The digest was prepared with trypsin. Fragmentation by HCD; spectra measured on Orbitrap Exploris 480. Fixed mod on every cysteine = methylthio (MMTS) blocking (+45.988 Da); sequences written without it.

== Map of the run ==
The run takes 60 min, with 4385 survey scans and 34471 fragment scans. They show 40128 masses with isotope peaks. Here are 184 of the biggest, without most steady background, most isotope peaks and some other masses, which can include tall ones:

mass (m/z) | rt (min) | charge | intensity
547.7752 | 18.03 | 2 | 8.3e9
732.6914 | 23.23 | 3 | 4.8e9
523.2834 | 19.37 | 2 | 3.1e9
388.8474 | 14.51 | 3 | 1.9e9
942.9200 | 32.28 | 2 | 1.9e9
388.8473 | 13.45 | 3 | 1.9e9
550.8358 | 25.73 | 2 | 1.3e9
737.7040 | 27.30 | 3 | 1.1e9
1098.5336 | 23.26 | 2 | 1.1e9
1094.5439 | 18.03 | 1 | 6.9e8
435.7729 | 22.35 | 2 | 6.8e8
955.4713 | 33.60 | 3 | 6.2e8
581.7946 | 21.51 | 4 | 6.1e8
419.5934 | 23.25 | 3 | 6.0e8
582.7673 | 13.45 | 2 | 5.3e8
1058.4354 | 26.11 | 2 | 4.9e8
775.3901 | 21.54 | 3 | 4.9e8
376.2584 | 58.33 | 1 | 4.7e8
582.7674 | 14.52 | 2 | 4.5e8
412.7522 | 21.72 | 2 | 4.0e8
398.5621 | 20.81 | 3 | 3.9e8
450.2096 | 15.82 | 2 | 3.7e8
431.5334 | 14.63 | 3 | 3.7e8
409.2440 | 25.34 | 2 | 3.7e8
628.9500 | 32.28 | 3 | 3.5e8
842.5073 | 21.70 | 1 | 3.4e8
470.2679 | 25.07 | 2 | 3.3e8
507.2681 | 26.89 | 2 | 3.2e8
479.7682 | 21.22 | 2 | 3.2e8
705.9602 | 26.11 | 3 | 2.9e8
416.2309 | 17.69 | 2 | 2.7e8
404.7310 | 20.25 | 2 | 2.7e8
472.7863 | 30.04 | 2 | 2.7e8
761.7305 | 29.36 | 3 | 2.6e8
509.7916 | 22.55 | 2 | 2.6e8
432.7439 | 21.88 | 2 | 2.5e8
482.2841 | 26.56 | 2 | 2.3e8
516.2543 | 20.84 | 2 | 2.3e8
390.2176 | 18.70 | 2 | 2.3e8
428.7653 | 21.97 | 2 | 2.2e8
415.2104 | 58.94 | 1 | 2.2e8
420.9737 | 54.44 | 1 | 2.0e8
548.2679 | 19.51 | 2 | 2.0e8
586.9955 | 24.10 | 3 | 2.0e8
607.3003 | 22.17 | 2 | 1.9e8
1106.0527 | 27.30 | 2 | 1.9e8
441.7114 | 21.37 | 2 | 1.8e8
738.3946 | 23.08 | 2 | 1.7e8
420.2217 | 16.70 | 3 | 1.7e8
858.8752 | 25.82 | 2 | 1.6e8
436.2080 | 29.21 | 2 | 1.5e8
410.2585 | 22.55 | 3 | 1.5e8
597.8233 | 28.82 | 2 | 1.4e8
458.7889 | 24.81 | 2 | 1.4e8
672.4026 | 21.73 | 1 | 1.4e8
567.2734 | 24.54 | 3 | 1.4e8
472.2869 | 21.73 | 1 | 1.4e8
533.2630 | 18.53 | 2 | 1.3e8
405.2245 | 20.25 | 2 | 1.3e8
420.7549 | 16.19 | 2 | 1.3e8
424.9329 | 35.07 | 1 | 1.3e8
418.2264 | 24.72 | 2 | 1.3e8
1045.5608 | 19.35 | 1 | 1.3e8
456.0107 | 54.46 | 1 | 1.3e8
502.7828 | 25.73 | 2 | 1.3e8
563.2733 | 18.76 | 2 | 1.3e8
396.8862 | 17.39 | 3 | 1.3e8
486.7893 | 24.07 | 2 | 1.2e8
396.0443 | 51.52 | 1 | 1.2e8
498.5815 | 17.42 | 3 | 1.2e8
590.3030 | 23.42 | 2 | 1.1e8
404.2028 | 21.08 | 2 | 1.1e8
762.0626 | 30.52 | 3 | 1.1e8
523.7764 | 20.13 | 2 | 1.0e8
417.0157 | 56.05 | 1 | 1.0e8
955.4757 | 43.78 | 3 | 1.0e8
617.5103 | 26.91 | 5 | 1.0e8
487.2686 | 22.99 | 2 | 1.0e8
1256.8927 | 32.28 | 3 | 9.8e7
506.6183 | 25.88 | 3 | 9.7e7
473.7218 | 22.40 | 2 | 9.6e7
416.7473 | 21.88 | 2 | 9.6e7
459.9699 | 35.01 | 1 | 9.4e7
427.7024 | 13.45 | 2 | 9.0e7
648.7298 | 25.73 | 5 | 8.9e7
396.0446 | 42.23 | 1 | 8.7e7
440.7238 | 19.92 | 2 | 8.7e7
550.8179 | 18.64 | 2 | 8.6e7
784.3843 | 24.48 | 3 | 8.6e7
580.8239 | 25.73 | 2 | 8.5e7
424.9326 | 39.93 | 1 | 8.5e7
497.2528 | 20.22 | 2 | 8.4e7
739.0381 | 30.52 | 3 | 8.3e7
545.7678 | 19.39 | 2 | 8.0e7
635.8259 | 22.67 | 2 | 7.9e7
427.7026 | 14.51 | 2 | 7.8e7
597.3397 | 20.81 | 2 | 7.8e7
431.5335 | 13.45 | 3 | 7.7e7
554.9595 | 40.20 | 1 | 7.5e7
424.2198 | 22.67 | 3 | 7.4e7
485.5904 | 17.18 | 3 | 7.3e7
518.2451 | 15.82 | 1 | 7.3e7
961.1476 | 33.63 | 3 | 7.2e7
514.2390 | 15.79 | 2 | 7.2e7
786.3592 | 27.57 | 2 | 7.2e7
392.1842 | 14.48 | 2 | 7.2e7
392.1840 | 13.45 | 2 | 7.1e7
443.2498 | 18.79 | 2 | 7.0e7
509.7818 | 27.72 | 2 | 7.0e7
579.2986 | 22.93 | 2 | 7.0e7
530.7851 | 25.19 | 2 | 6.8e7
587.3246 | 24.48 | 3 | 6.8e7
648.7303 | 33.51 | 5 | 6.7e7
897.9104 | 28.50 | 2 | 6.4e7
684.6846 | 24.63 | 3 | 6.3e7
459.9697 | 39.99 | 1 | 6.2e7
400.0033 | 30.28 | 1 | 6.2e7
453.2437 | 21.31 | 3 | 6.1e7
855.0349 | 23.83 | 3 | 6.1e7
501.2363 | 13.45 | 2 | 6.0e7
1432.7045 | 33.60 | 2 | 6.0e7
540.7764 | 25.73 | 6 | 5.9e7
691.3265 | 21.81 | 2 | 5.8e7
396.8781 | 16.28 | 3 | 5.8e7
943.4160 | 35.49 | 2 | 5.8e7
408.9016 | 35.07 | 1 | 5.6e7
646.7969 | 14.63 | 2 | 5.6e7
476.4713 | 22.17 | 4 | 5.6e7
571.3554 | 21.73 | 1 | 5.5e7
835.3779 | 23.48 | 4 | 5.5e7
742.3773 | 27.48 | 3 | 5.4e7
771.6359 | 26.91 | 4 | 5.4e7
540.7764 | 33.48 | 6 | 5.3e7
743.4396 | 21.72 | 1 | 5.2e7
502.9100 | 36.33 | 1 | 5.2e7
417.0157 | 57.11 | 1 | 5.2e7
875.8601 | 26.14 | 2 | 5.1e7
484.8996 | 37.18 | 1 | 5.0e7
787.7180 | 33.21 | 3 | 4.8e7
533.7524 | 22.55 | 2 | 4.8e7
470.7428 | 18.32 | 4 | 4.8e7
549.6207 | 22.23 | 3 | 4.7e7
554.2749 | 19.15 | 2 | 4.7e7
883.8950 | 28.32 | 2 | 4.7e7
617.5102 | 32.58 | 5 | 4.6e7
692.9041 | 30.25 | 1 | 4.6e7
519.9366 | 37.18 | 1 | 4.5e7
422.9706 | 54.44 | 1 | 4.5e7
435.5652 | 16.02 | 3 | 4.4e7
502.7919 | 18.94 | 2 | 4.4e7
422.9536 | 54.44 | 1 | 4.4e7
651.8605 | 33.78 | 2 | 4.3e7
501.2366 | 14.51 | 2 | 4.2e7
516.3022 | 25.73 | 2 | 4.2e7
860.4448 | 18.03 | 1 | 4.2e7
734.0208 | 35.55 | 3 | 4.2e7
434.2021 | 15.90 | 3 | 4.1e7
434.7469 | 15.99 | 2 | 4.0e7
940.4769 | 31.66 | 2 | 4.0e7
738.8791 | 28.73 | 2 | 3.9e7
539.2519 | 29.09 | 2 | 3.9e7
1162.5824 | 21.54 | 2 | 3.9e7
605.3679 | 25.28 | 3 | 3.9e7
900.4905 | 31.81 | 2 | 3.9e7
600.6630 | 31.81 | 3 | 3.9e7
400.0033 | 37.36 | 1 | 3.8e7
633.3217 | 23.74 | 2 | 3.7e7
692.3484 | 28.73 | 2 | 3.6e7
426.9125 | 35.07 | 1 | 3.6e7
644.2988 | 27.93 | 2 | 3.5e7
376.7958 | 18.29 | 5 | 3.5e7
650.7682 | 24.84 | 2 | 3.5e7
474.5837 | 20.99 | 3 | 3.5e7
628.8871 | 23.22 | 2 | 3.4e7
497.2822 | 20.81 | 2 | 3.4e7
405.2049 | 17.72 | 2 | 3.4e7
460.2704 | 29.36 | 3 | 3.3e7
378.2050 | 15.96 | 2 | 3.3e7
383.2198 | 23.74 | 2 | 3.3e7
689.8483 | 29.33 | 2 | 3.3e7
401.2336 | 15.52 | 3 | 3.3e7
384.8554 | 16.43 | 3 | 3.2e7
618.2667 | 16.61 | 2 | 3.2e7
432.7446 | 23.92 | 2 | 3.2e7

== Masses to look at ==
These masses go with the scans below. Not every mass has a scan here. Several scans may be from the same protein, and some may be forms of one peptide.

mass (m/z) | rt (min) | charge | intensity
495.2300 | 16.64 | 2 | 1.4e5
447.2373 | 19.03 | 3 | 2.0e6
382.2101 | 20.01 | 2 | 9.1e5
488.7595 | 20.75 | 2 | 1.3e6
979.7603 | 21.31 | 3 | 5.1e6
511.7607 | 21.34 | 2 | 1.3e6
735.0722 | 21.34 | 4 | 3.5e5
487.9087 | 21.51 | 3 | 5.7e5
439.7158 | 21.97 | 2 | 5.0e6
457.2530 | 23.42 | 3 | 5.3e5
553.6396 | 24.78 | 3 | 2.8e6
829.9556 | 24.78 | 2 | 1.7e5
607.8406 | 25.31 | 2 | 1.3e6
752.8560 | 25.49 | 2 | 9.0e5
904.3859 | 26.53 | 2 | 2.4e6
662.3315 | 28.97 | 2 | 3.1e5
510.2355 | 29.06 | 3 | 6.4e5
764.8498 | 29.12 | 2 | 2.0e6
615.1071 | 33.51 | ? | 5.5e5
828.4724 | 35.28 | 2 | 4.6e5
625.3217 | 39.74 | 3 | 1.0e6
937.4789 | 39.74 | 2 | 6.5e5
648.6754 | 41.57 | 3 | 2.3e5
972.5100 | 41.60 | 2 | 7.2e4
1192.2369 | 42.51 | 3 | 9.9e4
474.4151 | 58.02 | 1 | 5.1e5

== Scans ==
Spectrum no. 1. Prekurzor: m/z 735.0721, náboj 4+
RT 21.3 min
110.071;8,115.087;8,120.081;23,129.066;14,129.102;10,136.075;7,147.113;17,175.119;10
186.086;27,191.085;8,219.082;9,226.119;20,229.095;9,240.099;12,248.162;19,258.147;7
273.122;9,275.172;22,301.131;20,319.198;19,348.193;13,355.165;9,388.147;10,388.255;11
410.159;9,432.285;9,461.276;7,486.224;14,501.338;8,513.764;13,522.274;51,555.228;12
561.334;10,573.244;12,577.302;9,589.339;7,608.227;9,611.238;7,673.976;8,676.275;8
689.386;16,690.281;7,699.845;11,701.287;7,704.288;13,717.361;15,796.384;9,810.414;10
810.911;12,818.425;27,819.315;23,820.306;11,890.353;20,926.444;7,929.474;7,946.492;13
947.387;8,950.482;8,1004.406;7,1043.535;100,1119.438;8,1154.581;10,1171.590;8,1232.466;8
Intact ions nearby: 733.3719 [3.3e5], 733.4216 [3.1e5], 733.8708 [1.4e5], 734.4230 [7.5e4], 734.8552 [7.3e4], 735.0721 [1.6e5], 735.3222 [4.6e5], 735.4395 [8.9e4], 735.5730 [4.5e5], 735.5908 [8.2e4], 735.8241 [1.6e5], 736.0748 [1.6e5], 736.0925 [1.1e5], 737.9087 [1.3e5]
Proposed sequence: no reliable match

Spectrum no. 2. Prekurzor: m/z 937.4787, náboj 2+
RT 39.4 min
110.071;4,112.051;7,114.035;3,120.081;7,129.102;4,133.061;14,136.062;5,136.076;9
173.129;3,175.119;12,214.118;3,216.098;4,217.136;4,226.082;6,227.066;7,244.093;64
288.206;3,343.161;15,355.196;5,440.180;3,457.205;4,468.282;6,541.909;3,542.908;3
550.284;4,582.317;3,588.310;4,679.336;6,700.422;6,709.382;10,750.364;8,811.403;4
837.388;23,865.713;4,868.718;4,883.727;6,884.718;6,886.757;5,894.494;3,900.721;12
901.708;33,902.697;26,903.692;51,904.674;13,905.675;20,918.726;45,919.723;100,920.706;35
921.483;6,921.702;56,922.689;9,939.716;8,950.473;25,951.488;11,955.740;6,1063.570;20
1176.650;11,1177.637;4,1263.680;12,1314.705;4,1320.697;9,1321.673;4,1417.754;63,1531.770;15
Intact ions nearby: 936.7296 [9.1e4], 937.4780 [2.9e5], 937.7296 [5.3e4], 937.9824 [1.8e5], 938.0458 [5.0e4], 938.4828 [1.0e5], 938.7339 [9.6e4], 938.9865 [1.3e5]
Proposed sequence: DQVNPGSLILSAEMMLR (99%)
Peak labels: 175.119 -> y1, 288.206 -> y2, 550.284 -> y4, 750.364 -> y6, 837.388 -> y7, 950.473 -> y8, 1063.570 -> y9, 1176.650 -> y10, 1263.680 -> y11, 1320.697 -> y12, 1417.754 -> y13, 709.382 -> y13²⁺, 244.093 -> b2, 343.161 -> b3, 457.205 -> b4, 811.403 -> b8, 226.082 -> b2-H2O, 227.066 -> b2-NH3, 440.180 -> b4-NH3, 216.098 -> a2, 355.196 -> PGSL internal, 468.282 -> PGSLI internal

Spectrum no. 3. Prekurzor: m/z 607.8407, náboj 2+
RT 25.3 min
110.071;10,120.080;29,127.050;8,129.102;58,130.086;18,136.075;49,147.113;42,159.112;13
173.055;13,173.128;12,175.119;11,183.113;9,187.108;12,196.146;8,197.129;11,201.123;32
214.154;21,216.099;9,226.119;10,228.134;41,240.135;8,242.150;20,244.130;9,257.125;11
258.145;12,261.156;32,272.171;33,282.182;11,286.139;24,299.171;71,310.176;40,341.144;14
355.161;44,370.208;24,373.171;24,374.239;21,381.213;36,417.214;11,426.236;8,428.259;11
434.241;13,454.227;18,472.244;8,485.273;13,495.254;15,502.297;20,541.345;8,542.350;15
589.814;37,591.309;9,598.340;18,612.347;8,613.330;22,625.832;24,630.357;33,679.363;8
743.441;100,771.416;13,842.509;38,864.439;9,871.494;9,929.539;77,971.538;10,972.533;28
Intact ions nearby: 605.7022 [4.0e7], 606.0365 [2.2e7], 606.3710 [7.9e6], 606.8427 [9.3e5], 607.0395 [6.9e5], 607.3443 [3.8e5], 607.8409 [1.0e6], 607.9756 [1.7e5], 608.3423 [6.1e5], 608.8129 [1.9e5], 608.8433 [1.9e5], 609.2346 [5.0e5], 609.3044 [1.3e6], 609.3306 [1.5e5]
Proposed sequence: GDISVIQQLNK (99%)
Peak labels: 147.113 -> y1, 261.156 -> y2, 374.239 -> y3, 502.297 -> y4, 630.357 -> y5, 743.441 -> y6, 842.509 -> y7, 929.539 -> y8, 173.055 -> b2, 286.139 -> b3, 373.171 -> b4, 472.244 -> b5, 129.102 -> y1-H2O, 130.086 -> y1-NH3, 244.130 -> y2-NH3, 485.273 -> y4-NH3, 613.330 -> y5-NH3, 355.161 -> b4-H2O, 454.227 -> b5-H2O, 258.145 -> a3, 370.208 -> IQQ internal

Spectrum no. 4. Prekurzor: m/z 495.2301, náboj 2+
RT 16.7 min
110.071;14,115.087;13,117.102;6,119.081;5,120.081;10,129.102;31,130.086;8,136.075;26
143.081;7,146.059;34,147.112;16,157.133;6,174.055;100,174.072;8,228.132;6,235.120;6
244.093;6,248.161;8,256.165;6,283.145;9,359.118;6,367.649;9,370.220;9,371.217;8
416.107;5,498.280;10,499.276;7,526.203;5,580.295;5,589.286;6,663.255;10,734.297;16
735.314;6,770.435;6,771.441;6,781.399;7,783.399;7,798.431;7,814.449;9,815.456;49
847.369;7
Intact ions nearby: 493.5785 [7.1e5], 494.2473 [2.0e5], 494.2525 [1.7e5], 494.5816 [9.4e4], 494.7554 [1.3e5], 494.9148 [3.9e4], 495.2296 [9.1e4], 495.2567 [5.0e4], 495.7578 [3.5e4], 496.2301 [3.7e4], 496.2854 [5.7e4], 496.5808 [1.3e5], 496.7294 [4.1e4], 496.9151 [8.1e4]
Proposed sequence: AAIAHCETK (99%)
Peak labels: 147.112 -> y1, 248.161 -> y2, 526.203 -> y4, 663.255 -> y5, 734.297 -> y6, 367.649 -> y6²⁺, 847.369 -> y7, 143.081 -> b2, 256.165 -> b3, 129.102 -> y1-H2O, 130.086 -> y1-NH3, 115.087 -> a2, 416.107 -> HCE internal, 110.071 -> immonium H

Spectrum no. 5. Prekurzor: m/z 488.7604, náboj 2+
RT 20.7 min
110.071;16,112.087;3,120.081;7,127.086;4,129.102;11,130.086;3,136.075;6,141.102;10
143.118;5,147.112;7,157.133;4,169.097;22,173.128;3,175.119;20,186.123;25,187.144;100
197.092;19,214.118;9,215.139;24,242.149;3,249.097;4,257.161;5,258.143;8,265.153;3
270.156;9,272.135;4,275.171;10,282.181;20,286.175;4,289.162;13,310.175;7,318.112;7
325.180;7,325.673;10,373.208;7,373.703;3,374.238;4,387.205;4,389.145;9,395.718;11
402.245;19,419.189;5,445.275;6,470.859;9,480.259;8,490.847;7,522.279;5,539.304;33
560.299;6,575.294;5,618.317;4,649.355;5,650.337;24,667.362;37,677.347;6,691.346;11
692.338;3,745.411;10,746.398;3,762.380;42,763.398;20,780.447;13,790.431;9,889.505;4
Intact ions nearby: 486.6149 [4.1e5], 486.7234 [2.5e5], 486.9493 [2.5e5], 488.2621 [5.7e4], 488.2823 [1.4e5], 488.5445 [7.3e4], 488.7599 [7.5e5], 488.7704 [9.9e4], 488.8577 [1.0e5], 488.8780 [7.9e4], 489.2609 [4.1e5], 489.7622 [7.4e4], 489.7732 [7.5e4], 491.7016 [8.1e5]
Proposed sequence: TLAMDAVQK (99%)
Peak labels: 147.112 -> y1, 275.171 -> y2, 374.238 -> y3, 445.275 -> y4, 560.299 -> y5, 691.346 -> y6, 762.380 -> y7, 215.139 -> b2, 286.175 -> b3, 129.102 -> y1-H2O, 130.086 -> y1-NH3, 257.161 -> y2-H2O, 258.143 -> y2-NH3, 187.144 -> a2, 318.112 -> AMD internal, 389.145 -> AMDA internal

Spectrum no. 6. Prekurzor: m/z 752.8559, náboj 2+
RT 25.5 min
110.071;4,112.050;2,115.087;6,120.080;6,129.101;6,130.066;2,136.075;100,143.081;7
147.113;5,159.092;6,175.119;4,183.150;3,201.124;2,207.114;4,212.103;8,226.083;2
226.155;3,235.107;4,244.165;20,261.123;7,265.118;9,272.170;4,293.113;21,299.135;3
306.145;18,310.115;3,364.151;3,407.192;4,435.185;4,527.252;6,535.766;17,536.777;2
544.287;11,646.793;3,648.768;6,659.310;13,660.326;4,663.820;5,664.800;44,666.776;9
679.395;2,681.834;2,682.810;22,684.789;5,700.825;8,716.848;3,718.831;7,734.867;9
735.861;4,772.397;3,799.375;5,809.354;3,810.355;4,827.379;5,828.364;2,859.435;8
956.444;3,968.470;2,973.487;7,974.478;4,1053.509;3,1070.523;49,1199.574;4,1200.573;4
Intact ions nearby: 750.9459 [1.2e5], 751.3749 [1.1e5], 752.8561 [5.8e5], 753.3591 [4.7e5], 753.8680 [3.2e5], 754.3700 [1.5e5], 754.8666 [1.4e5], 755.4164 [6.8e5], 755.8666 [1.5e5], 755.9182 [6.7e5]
Proposed sequence: AAYEPNSIDGGWPK (99%)
Peak labels: 147.113 -> y1, 244.165 -> y2, 544.287 -> y5, 659.310 -> y6, 772.397 -> y7, 859.435 -> y8, 1070.523 -> y10, 535.766 -> y10²⁺, 1199.574 -> y11, 143.081 -> b2, 306.145 -> b3, 435.185 -> b4, 129.101 -> y1-H2O, 226.155 -> y2-H2O, 956.444 -> y9-NH3, 115.087 -> a2, 407.192 -> a4, 201.124 -> SI internal, 207.114 -> AY-CO internal, 212.103 -> PN internal, 235.107 -> AY internal, 265.118 -> YE-CO internal, 293.113 -> YE internal, 299.135 -> PNS internal, 364.151 -> AYE internal, 136.075 -> immonium Y, 159.092 -> immonium W, 1200.573 -> y11 iso1

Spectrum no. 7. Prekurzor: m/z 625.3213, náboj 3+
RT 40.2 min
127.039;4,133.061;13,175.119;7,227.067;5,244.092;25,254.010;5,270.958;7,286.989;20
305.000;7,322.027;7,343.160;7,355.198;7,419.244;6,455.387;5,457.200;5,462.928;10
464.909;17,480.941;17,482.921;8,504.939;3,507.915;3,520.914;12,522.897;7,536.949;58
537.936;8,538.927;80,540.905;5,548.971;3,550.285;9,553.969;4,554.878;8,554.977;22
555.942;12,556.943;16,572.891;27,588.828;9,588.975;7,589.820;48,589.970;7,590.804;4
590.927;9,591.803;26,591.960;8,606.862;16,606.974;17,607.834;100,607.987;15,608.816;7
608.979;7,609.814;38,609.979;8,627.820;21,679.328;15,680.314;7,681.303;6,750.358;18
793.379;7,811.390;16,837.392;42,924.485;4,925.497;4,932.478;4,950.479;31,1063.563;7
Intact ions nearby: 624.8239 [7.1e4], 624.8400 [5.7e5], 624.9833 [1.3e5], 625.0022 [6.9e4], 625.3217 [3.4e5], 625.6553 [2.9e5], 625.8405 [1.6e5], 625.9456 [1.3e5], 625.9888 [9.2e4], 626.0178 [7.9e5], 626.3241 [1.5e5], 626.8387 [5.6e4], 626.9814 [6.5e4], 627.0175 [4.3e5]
Same neutral mass as scan 2, in a different charge state. Recurring here: scan 2's b4, b8, y1, y4, y6, y7, y8 and y9.
Proposed sequence: DQVNPGSLILSAEMMLR (99%)
Peak labels: 175.119 -> y1, 419.244 -> y3, 550.285 -> y4, 679.328 -> y5, 750.358 -> y6, 837.392 -> y7, 950.479 -> y8, 1063.563 -> y9, 588.828 -> y10²⁺, 244.092 -> b2, 343.160 -> b3, 457.200 -> b4, 811.390 -> b8, 924.485 -> b9, 932.478 -> y8-H2O, 227.067 -> b2-NH3, 793.379 -> b8-H2O, 355.198 -> PGSL internal

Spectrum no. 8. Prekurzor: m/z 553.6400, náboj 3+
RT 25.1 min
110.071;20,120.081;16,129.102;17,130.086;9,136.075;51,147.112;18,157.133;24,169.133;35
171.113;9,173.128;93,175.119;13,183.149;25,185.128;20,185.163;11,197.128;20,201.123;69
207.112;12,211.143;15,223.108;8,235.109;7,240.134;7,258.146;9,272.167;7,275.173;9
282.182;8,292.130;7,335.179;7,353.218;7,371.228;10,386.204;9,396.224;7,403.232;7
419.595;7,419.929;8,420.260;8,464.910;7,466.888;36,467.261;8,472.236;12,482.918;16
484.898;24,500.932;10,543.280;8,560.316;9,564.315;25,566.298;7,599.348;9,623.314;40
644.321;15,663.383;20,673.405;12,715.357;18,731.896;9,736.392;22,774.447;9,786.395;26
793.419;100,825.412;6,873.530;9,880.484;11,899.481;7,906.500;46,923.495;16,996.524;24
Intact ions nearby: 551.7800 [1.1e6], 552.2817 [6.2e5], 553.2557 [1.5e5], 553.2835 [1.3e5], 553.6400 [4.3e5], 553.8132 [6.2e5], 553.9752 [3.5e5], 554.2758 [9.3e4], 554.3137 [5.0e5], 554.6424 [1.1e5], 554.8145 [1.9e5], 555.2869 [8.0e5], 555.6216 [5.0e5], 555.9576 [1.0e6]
Proposed sequence: VPPLANAPLAATAHMGK (99%)
Peak labels: 147.112 -> y1, 335.179 -> y3, 472.236 -> y4, 644.321 -> y6, 715.357 -> y7, 786.395 -> y8, 899.481 -> y9, 996.524 -> y10, 731.896 -> y15²⁺, 197.128 -> b2, 663.383 -> b7, 873.530 -> b9, 129.102 -> y1-H2O, 130.086 -> y1-NH3, 169.133 -> a2, 282.182 -> PLA internal, 353.218 -> APLA internal, 396.224 -> PLAN internal, 467.261 -> PLANA internal, 564.315 -> PPLANA internal, 110.071 -> immonium H

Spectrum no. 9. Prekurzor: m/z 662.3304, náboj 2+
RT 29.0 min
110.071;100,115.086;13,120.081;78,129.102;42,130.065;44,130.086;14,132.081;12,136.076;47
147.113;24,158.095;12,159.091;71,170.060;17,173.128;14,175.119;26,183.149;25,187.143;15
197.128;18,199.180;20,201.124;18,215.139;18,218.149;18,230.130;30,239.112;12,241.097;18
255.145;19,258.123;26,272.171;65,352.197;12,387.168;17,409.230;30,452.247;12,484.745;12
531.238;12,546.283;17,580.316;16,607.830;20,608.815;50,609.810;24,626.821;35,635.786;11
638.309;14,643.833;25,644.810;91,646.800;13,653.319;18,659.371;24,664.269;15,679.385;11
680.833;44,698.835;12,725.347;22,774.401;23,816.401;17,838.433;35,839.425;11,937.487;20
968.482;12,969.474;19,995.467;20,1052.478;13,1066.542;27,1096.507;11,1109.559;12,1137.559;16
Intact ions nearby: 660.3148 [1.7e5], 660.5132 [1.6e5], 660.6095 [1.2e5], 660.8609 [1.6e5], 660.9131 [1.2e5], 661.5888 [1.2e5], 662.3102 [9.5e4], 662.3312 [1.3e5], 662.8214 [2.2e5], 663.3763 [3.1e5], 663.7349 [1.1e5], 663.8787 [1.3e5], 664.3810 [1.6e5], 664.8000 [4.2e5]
Proposed sequence: WAEVLSADAFSK (99%)
Peak labels: 147.113 -> y1, 452.247 -> y4, 638.309 -> y6, 725.347 -> y7, 838.433 -> y8, 937.487 -> y9, 1066.542 -> y10, 1137.559 -> y11, 258.123 -> b2, 387.168 -> b3, 129.102 -> y1-H2O, 130.086 -> y1-NH3, 230.130 -> a2, 653.319 -> prec-H2O²⁺, 120.081 -> immonium F, 159.091 -> immonium W

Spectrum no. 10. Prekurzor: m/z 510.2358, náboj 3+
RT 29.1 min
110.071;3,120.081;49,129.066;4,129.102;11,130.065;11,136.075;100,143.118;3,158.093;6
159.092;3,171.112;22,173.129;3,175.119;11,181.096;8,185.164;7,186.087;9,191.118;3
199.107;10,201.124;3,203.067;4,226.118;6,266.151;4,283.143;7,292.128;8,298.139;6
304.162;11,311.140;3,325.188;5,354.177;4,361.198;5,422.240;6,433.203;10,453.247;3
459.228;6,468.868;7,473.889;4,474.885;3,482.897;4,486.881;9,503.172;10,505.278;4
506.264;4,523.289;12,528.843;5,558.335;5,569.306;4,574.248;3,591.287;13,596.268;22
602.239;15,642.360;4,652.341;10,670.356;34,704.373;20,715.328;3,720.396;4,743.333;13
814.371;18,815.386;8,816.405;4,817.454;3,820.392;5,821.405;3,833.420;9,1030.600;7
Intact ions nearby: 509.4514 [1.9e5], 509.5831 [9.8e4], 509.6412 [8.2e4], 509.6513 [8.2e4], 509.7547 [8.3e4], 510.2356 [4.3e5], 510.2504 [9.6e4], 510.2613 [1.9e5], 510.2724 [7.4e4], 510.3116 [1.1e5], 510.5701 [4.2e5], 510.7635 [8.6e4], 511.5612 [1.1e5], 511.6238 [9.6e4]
Proposed sequence: CPQQVIAFYEER (99%)
Peak labels: 175.119 -> y1, 304.162 -> y2, 433.203 -> y3, 596.268 -> y4, 743.333 -> y5, 814.371 -> y6, 503.172 -> b4, 602.239 -> b5, 715.328 -> b6, 158.093 -> y1-NH3, 574.248 -> a5, 226.118 -> PQ internal, 283.143 -> FY-CO internal, 311.140 -> FY internal, 354.177 -> PQQ internal, 453.247 -> PQQV internal, 120.081 -> immonium F, 136.075 -> immonium Y

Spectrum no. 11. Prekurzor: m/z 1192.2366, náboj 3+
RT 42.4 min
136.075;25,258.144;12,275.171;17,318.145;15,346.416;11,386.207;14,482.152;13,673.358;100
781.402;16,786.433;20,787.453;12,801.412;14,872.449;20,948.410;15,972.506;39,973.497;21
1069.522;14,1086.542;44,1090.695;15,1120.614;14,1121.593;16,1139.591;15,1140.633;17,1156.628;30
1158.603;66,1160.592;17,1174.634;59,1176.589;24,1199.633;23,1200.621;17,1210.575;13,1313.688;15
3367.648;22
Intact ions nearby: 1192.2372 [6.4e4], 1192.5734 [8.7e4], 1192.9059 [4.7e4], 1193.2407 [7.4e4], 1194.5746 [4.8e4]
Proposed sequence: GYPIEQLAEQSDYLETCYLLLNGELPTAEQK (90%)
Peak labels: 275.171 -> y2, 673.358 -> y6, 786.433 -> y7, 972.506 -> y9, 1086.542 -> y10, 1199.633 -> y11, 318.145 -> b3, 801.412 -> b7, 872.449 -> b8, 258.144 -> y2-NH3, 386.207 -> y3-H2O, 1069.522 -> y10-NH3, 136.075 -> immonium Y

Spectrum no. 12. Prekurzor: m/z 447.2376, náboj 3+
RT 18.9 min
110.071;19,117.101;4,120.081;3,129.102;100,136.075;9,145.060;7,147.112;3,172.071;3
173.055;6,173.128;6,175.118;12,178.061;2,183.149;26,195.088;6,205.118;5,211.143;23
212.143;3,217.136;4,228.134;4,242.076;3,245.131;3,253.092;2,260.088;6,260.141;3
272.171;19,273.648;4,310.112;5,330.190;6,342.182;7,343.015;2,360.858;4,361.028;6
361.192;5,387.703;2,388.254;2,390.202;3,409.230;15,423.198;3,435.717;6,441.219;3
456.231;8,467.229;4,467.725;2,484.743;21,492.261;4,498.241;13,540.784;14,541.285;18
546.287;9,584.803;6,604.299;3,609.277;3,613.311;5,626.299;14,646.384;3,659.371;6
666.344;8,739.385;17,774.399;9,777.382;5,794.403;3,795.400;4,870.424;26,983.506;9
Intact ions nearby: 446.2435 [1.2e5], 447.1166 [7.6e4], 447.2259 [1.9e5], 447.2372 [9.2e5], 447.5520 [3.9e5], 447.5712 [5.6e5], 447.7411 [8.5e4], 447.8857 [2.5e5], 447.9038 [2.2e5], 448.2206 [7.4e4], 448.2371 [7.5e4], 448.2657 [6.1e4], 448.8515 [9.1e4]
Proposed sequence: MKPLMLQGHQ(+0.98)R (98%)
Peak labels: 175.118 -> y1, 441.219 -> y3, 498.241 -> y4, 626.299 -> y5, 739.385 -> y6, 870.424 -> y7, 435.717 -> y7²⁺, 983.506 -> y8, 492.261 -> y8²⁺, 540.784 -> y9²⁺, 360.858 -> y9³⁺, 260.141 -> b2, 609.277 -> y5-NH3, 342.182 -> PLM internal, 110.071 -> immonium H, 361.192 -> y9³⁺ iso1, 541.285 -> y9²⁺ iso1

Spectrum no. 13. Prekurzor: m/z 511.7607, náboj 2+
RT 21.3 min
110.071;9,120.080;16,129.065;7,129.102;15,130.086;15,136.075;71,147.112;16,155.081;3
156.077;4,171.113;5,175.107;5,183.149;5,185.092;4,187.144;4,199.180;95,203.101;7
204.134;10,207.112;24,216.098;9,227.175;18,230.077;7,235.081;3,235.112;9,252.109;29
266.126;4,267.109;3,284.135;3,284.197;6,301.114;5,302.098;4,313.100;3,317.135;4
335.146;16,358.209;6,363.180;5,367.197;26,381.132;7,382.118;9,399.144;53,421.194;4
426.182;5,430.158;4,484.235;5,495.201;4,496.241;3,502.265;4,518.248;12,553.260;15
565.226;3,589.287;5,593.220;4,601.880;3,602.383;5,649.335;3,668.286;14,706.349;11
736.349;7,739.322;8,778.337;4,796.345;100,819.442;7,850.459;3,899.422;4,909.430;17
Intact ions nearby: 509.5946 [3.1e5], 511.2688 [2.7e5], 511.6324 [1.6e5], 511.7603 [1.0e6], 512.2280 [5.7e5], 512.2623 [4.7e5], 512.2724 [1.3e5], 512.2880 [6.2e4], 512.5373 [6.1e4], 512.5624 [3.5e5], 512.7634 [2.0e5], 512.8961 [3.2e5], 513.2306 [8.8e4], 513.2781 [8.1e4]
Proposed sequence: LLGADGEYGK (99%)
Peak labels: 147.112 -> y1, 204.134 -> y2, 367.197 -> y3, 496.241 -> y4, 553.260 -> y5, 668.286 -> y6, 739.322 -> y7, 796.345 -> y8, 909.430 -> y9, 227.175 -> b2, 284.197 -> b3, 129.102 -> y1-H2O, 130.086 -> y1-NH3, 778.337 -> y8-H2O, 199.180 -> a2, 129.065 -> GA internal, 171.113 -> LG internal, 301.114 -> GADG internal, 302.098 -> DGE internal, 136.075 -> immonium Y

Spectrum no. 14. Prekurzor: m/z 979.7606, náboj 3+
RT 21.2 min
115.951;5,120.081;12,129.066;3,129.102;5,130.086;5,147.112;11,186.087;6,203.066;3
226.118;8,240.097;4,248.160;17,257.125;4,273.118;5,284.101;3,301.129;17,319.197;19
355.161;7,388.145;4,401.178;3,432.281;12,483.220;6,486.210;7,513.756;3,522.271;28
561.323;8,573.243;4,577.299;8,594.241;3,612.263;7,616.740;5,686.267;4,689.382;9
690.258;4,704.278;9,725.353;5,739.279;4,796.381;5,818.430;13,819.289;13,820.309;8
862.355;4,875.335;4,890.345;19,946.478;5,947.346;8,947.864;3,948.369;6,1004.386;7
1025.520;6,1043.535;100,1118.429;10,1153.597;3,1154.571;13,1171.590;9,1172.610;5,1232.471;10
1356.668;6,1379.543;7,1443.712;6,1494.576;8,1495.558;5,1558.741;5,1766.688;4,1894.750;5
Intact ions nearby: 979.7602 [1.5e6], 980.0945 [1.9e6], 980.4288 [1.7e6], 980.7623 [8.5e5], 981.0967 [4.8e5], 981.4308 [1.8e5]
Proposed sequence: no reliable match

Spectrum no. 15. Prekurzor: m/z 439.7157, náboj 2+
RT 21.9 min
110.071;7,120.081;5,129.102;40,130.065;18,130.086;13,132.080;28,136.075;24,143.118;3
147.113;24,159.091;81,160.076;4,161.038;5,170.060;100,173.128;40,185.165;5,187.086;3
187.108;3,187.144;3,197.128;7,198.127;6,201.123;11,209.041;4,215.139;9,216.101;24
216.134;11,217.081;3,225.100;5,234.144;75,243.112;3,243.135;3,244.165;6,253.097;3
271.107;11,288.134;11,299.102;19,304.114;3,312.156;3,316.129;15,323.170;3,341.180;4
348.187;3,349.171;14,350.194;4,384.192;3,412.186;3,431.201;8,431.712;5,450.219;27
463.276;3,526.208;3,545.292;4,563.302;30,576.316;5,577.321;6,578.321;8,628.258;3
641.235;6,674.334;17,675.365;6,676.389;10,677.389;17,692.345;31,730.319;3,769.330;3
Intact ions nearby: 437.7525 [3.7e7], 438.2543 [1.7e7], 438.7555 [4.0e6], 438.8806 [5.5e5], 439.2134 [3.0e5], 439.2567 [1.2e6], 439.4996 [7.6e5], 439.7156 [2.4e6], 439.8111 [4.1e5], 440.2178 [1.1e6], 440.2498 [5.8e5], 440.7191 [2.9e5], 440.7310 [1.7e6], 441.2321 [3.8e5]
Proposed sequence: WEITDSK (99%)
Peak labels: 147.113 -> y1, 234.144 -> y2, 349.171 -> y3, 450.219 -> y4, 563.302 -> y5, 692.345 -> y6, 316.129 -> b2, 129.102 -> y1-H2O, 130.086 -> y1-NH3, 216.134 -> y2-H2O, 545.292 -> y5-H2O, 674.334 -> y6-H2O, 288.134 -> a2, 431.201 -> prec-NH3²⁺, 187.144 -> IT-CO internal, 197.128 -> IT-H2O internal, 215.139 -> IT internal, 217.081 -> TD internal, 243.135 -> EI internal, 304.114 -> TDS internal, 159.091 -> immonium W

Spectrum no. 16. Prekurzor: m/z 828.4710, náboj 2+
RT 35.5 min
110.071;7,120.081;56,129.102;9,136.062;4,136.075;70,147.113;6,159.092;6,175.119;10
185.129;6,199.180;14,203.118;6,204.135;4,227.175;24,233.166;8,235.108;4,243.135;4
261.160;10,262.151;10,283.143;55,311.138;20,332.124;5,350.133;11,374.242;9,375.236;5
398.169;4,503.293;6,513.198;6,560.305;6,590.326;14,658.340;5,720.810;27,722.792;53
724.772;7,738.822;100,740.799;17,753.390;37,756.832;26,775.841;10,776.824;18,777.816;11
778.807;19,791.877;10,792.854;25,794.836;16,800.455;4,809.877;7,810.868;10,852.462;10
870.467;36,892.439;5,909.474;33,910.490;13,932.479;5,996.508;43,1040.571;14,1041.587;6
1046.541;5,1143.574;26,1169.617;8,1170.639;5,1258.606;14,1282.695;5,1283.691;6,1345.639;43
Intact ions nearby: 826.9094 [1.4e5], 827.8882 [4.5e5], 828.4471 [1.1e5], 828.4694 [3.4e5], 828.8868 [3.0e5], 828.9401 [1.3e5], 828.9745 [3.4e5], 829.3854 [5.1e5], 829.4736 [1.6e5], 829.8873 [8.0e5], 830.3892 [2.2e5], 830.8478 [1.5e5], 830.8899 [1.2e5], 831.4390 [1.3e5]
Proposed sequence: ILFLEGLPNVQDLGK (99%)
Peak labels: 147.113 -> y1, 204.135 -> y2, 560.305 -> y5, 870.467 -> y8, 1040.571 -> y10, 1169.617 -> y11, 1282.695 -> y12, 227.175 -> b2, 374.242 -> b3, 129.102 -> y1-H2O, 852.462 -> y8-H2O, 199.180 -> a2, 120.081 -> immonium F, 1283.691 -> y12 iso1

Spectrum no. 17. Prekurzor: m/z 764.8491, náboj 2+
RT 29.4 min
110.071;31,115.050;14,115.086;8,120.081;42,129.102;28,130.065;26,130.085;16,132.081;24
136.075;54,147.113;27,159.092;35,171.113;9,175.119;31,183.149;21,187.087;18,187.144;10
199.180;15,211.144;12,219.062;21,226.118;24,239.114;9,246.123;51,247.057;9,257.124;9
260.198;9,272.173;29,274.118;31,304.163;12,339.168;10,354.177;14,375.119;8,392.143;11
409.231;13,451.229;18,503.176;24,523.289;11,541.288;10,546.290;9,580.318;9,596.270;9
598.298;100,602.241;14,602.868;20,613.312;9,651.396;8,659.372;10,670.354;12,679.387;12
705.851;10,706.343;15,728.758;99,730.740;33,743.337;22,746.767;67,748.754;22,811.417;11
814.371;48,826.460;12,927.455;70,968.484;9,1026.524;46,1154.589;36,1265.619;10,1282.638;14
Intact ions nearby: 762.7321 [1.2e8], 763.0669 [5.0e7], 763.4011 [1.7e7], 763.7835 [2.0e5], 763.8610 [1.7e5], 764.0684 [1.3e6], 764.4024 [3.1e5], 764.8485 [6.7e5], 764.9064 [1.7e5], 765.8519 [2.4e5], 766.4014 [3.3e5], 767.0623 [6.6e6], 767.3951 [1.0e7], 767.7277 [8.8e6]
Same neutral mass as scan 10, in a different charge state and at about the same time. The peaks in common include scan 10's b4, b5, y1, y2, y4, y5 and y6.
Proposed sequence: CPQQVIAFYEER (99%)
Peak labels: 175.119 -> y1, 304.163 -> y2, 596.270 -> y4, 743.337 -> y5, 814.371 -> y6, 927.455 -> y7, 1026.524 -> y8, 1154.589 -> y9, 1282.638 -> y10, 247.057 -> b2, 375.119 -> b3, 503.176 -> b4, 602.241 -> b5, 1265.619 -> y10-NH3, 219.062 -> a2, 354.177 -> PQQ internal, 120.081 -> immonium F, 136.075 -> immonium Y

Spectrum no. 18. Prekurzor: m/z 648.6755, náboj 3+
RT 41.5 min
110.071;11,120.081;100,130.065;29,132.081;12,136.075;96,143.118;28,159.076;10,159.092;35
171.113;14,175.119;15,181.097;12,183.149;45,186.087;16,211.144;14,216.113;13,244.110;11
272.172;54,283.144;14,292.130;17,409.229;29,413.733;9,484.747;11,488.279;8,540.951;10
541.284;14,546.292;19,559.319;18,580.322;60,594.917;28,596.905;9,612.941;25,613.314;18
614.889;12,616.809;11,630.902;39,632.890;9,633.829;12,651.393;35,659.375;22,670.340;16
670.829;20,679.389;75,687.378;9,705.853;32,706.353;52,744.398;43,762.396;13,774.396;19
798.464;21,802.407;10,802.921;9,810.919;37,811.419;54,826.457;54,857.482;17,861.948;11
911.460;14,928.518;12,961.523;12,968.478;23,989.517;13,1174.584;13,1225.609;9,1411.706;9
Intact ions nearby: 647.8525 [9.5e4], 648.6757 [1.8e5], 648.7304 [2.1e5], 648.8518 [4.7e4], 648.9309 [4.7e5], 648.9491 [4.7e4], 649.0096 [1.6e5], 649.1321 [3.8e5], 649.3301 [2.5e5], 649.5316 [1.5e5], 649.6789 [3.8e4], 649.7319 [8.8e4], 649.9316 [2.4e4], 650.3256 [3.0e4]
Proposed sequence: GITEEIMEIALGQALEAR (90%)
Peak labels: 175.119 -> y1, 488.279 -> y4, 559.319 -> y5, 687.378 -> y6, 744.398 -> y7, 857.482 -> y8, 928.518 -> y9, 171.113 -> b2, 143.118 -> a2

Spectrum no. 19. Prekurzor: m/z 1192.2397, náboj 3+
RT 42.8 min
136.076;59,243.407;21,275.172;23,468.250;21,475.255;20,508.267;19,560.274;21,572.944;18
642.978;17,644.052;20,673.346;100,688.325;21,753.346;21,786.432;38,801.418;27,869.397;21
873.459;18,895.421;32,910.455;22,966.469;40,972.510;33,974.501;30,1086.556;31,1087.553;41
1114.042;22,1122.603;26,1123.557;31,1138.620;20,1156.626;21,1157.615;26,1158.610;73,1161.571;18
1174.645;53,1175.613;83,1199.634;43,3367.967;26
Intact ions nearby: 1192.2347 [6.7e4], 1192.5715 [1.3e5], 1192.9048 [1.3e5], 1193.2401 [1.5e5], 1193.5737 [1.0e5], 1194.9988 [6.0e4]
Same precursor as scan 11 and at about the same time. Recurring here: scan 11's b7, y2, y6, y7, y9, y10 and y11.
Proposed sequence: GYPIEQLAEQSDYLETCYLLLNGELPTAEQK (90%)
Peak labels: 275.172 -> y2, 475.255 -> y4, 673.346 -> y6, 786.432 -> y7, 972.510 -> y9, 1086.556 -> y10, 1199.634 -> y11, 560.274 -> b5, 688.325 -> b6, 801.418 -> b7, 1114.042 -> y19-NH3²⁺, 468.250 -> PIEQ internal, 136.076 -> immonium Y, 1087.553 -> y10 iso1

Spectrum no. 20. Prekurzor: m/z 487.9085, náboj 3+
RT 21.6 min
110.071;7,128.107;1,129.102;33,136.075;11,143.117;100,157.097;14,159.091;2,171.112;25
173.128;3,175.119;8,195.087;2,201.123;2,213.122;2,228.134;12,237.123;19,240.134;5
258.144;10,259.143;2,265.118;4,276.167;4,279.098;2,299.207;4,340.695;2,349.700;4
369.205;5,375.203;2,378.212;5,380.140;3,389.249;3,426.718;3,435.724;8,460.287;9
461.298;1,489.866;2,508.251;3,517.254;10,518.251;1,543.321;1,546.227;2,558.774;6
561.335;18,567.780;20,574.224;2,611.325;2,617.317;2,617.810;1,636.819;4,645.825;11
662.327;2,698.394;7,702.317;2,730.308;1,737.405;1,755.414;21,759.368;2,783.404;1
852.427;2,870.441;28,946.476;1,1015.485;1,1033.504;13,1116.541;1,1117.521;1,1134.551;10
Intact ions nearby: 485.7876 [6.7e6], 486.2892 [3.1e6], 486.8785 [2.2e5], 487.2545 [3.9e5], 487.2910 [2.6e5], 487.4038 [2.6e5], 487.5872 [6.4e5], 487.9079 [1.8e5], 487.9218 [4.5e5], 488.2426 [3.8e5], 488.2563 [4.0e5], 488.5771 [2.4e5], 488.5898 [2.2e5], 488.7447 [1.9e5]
Proposed sequence: no confident match

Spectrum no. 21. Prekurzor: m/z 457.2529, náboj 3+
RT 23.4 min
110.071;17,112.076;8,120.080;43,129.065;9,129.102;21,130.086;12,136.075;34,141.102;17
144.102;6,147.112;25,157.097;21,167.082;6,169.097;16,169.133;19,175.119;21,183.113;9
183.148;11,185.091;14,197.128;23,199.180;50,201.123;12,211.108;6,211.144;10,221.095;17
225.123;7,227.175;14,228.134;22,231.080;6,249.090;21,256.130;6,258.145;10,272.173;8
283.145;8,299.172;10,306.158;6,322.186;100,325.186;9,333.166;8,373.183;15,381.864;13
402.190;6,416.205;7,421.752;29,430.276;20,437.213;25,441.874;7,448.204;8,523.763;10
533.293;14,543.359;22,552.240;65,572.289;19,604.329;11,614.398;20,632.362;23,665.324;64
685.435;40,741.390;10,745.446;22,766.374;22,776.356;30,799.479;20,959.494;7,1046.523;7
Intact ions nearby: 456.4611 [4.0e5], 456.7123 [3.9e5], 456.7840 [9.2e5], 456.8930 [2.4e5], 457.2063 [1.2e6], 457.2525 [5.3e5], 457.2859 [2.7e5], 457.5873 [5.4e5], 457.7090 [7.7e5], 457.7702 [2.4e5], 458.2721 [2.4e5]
Proposed sequence: LLPSAFHGTGLEK (99%)
Peak labels: 147.112 -> y1, 604.329 -> y6, 741.390 -> y7, 959.494 -> y9, 1046.523 -> y10, 523.763 -> y10²⁺, 572.289 -> y11²⁺, 381.864 -> y11³⁺, 227.175 -> b2, 129.102 -> y1-H2O, 130.086 -> y1-NH3, 258.145 -> y2-H2O, 199.180 -> a2, 110.071 -> immonium H, 120.080 -> immonium F

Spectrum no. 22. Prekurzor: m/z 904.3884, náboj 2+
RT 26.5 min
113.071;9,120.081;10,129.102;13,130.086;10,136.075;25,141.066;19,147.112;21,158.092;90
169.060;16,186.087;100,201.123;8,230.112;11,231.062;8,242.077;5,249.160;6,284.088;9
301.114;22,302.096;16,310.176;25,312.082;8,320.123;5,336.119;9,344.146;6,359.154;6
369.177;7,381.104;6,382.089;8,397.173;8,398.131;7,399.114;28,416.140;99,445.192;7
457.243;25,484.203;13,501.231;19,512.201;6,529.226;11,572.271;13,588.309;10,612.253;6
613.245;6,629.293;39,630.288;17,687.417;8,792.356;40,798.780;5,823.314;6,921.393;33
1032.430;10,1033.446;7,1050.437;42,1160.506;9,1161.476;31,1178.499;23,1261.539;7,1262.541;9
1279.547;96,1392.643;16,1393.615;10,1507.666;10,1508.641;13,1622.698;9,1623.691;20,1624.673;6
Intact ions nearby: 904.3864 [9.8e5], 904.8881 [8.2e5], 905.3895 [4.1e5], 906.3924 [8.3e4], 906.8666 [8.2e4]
Proposed sequence: unassigned

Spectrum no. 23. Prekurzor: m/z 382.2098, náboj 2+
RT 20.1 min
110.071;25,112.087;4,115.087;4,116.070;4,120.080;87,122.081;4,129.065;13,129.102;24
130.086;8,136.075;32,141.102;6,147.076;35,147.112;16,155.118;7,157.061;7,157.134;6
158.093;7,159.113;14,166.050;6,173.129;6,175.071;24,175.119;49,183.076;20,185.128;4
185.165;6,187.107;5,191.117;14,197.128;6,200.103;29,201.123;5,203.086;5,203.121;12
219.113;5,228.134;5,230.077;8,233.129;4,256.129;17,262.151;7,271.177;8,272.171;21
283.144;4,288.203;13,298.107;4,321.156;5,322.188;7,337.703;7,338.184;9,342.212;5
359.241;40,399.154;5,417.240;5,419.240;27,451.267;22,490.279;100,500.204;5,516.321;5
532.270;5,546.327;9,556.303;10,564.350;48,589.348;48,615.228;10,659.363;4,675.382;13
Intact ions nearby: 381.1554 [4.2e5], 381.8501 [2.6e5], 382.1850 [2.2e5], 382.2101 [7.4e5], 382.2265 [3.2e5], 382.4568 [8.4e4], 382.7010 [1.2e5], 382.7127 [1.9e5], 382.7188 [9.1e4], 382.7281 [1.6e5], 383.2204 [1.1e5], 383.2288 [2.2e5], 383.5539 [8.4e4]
Proposed sequence: SSVMAIR (98%)
Peak labels: 175.119 -> y1, 288.203 -> y2, 359.241 -> y3, 490.279 -> y4, 589.348 -> y5, 175.071 -> b2, 158.093 -> y1-NH3, 271.177 -> y2-NH3, 342.212 -> y3-NH3, 157.061 -> b2-H2O, 256.129 -> b3-H2O, 147.076 -> a2, 112.087 -> immonium R-NH3

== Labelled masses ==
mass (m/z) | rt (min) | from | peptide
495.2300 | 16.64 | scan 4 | AAIAHCETK
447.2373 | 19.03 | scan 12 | MKPLMLQGHQ(+0.98)R
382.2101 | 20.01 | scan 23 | SSVMAIR
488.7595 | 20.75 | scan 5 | TLAMDAVQK
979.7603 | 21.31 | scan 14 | no label
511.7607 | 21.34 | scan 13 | LLGADGEYGK
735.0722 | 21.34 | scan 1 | no label
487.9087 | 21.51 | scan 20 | no label
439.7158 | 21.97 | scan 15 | WEITDSK
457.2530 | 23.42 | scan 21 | LLPSAFHGTGLEK
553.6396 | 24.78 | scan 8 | VPPLANAPLAATAHMGK
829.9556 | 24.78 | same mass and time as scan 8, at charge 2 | VPPLANAPLAATAHMGK
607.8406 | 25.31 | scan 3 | GDISVIQQLNK
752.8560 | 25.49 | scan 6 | AAYEPNSIDGGWPK
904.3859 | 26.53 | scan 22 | no label
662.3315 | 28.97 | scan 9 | WAEVLSADAFSK
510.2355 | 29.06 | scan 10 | CPQQVIAFYEER
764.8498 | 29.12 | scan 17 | CPQQVIAFYEER
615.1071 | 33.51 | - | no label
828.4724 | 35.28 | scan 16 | ILFLEGLPNVQDLGK
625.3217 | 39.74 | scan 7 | DQVNPGSLILSAEMMLR
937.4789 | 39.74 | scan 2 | DQVNPGSLILSAEMMLR
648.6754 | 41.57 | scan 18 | GITEEIMEIALGQALEAR
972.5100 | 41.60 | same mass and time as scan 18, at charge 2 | GITEEIMEIALGQALEAR
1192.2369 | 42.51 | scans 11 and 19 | GYPIEQLAEQSDYLETCYLLLNGELPTAEQK
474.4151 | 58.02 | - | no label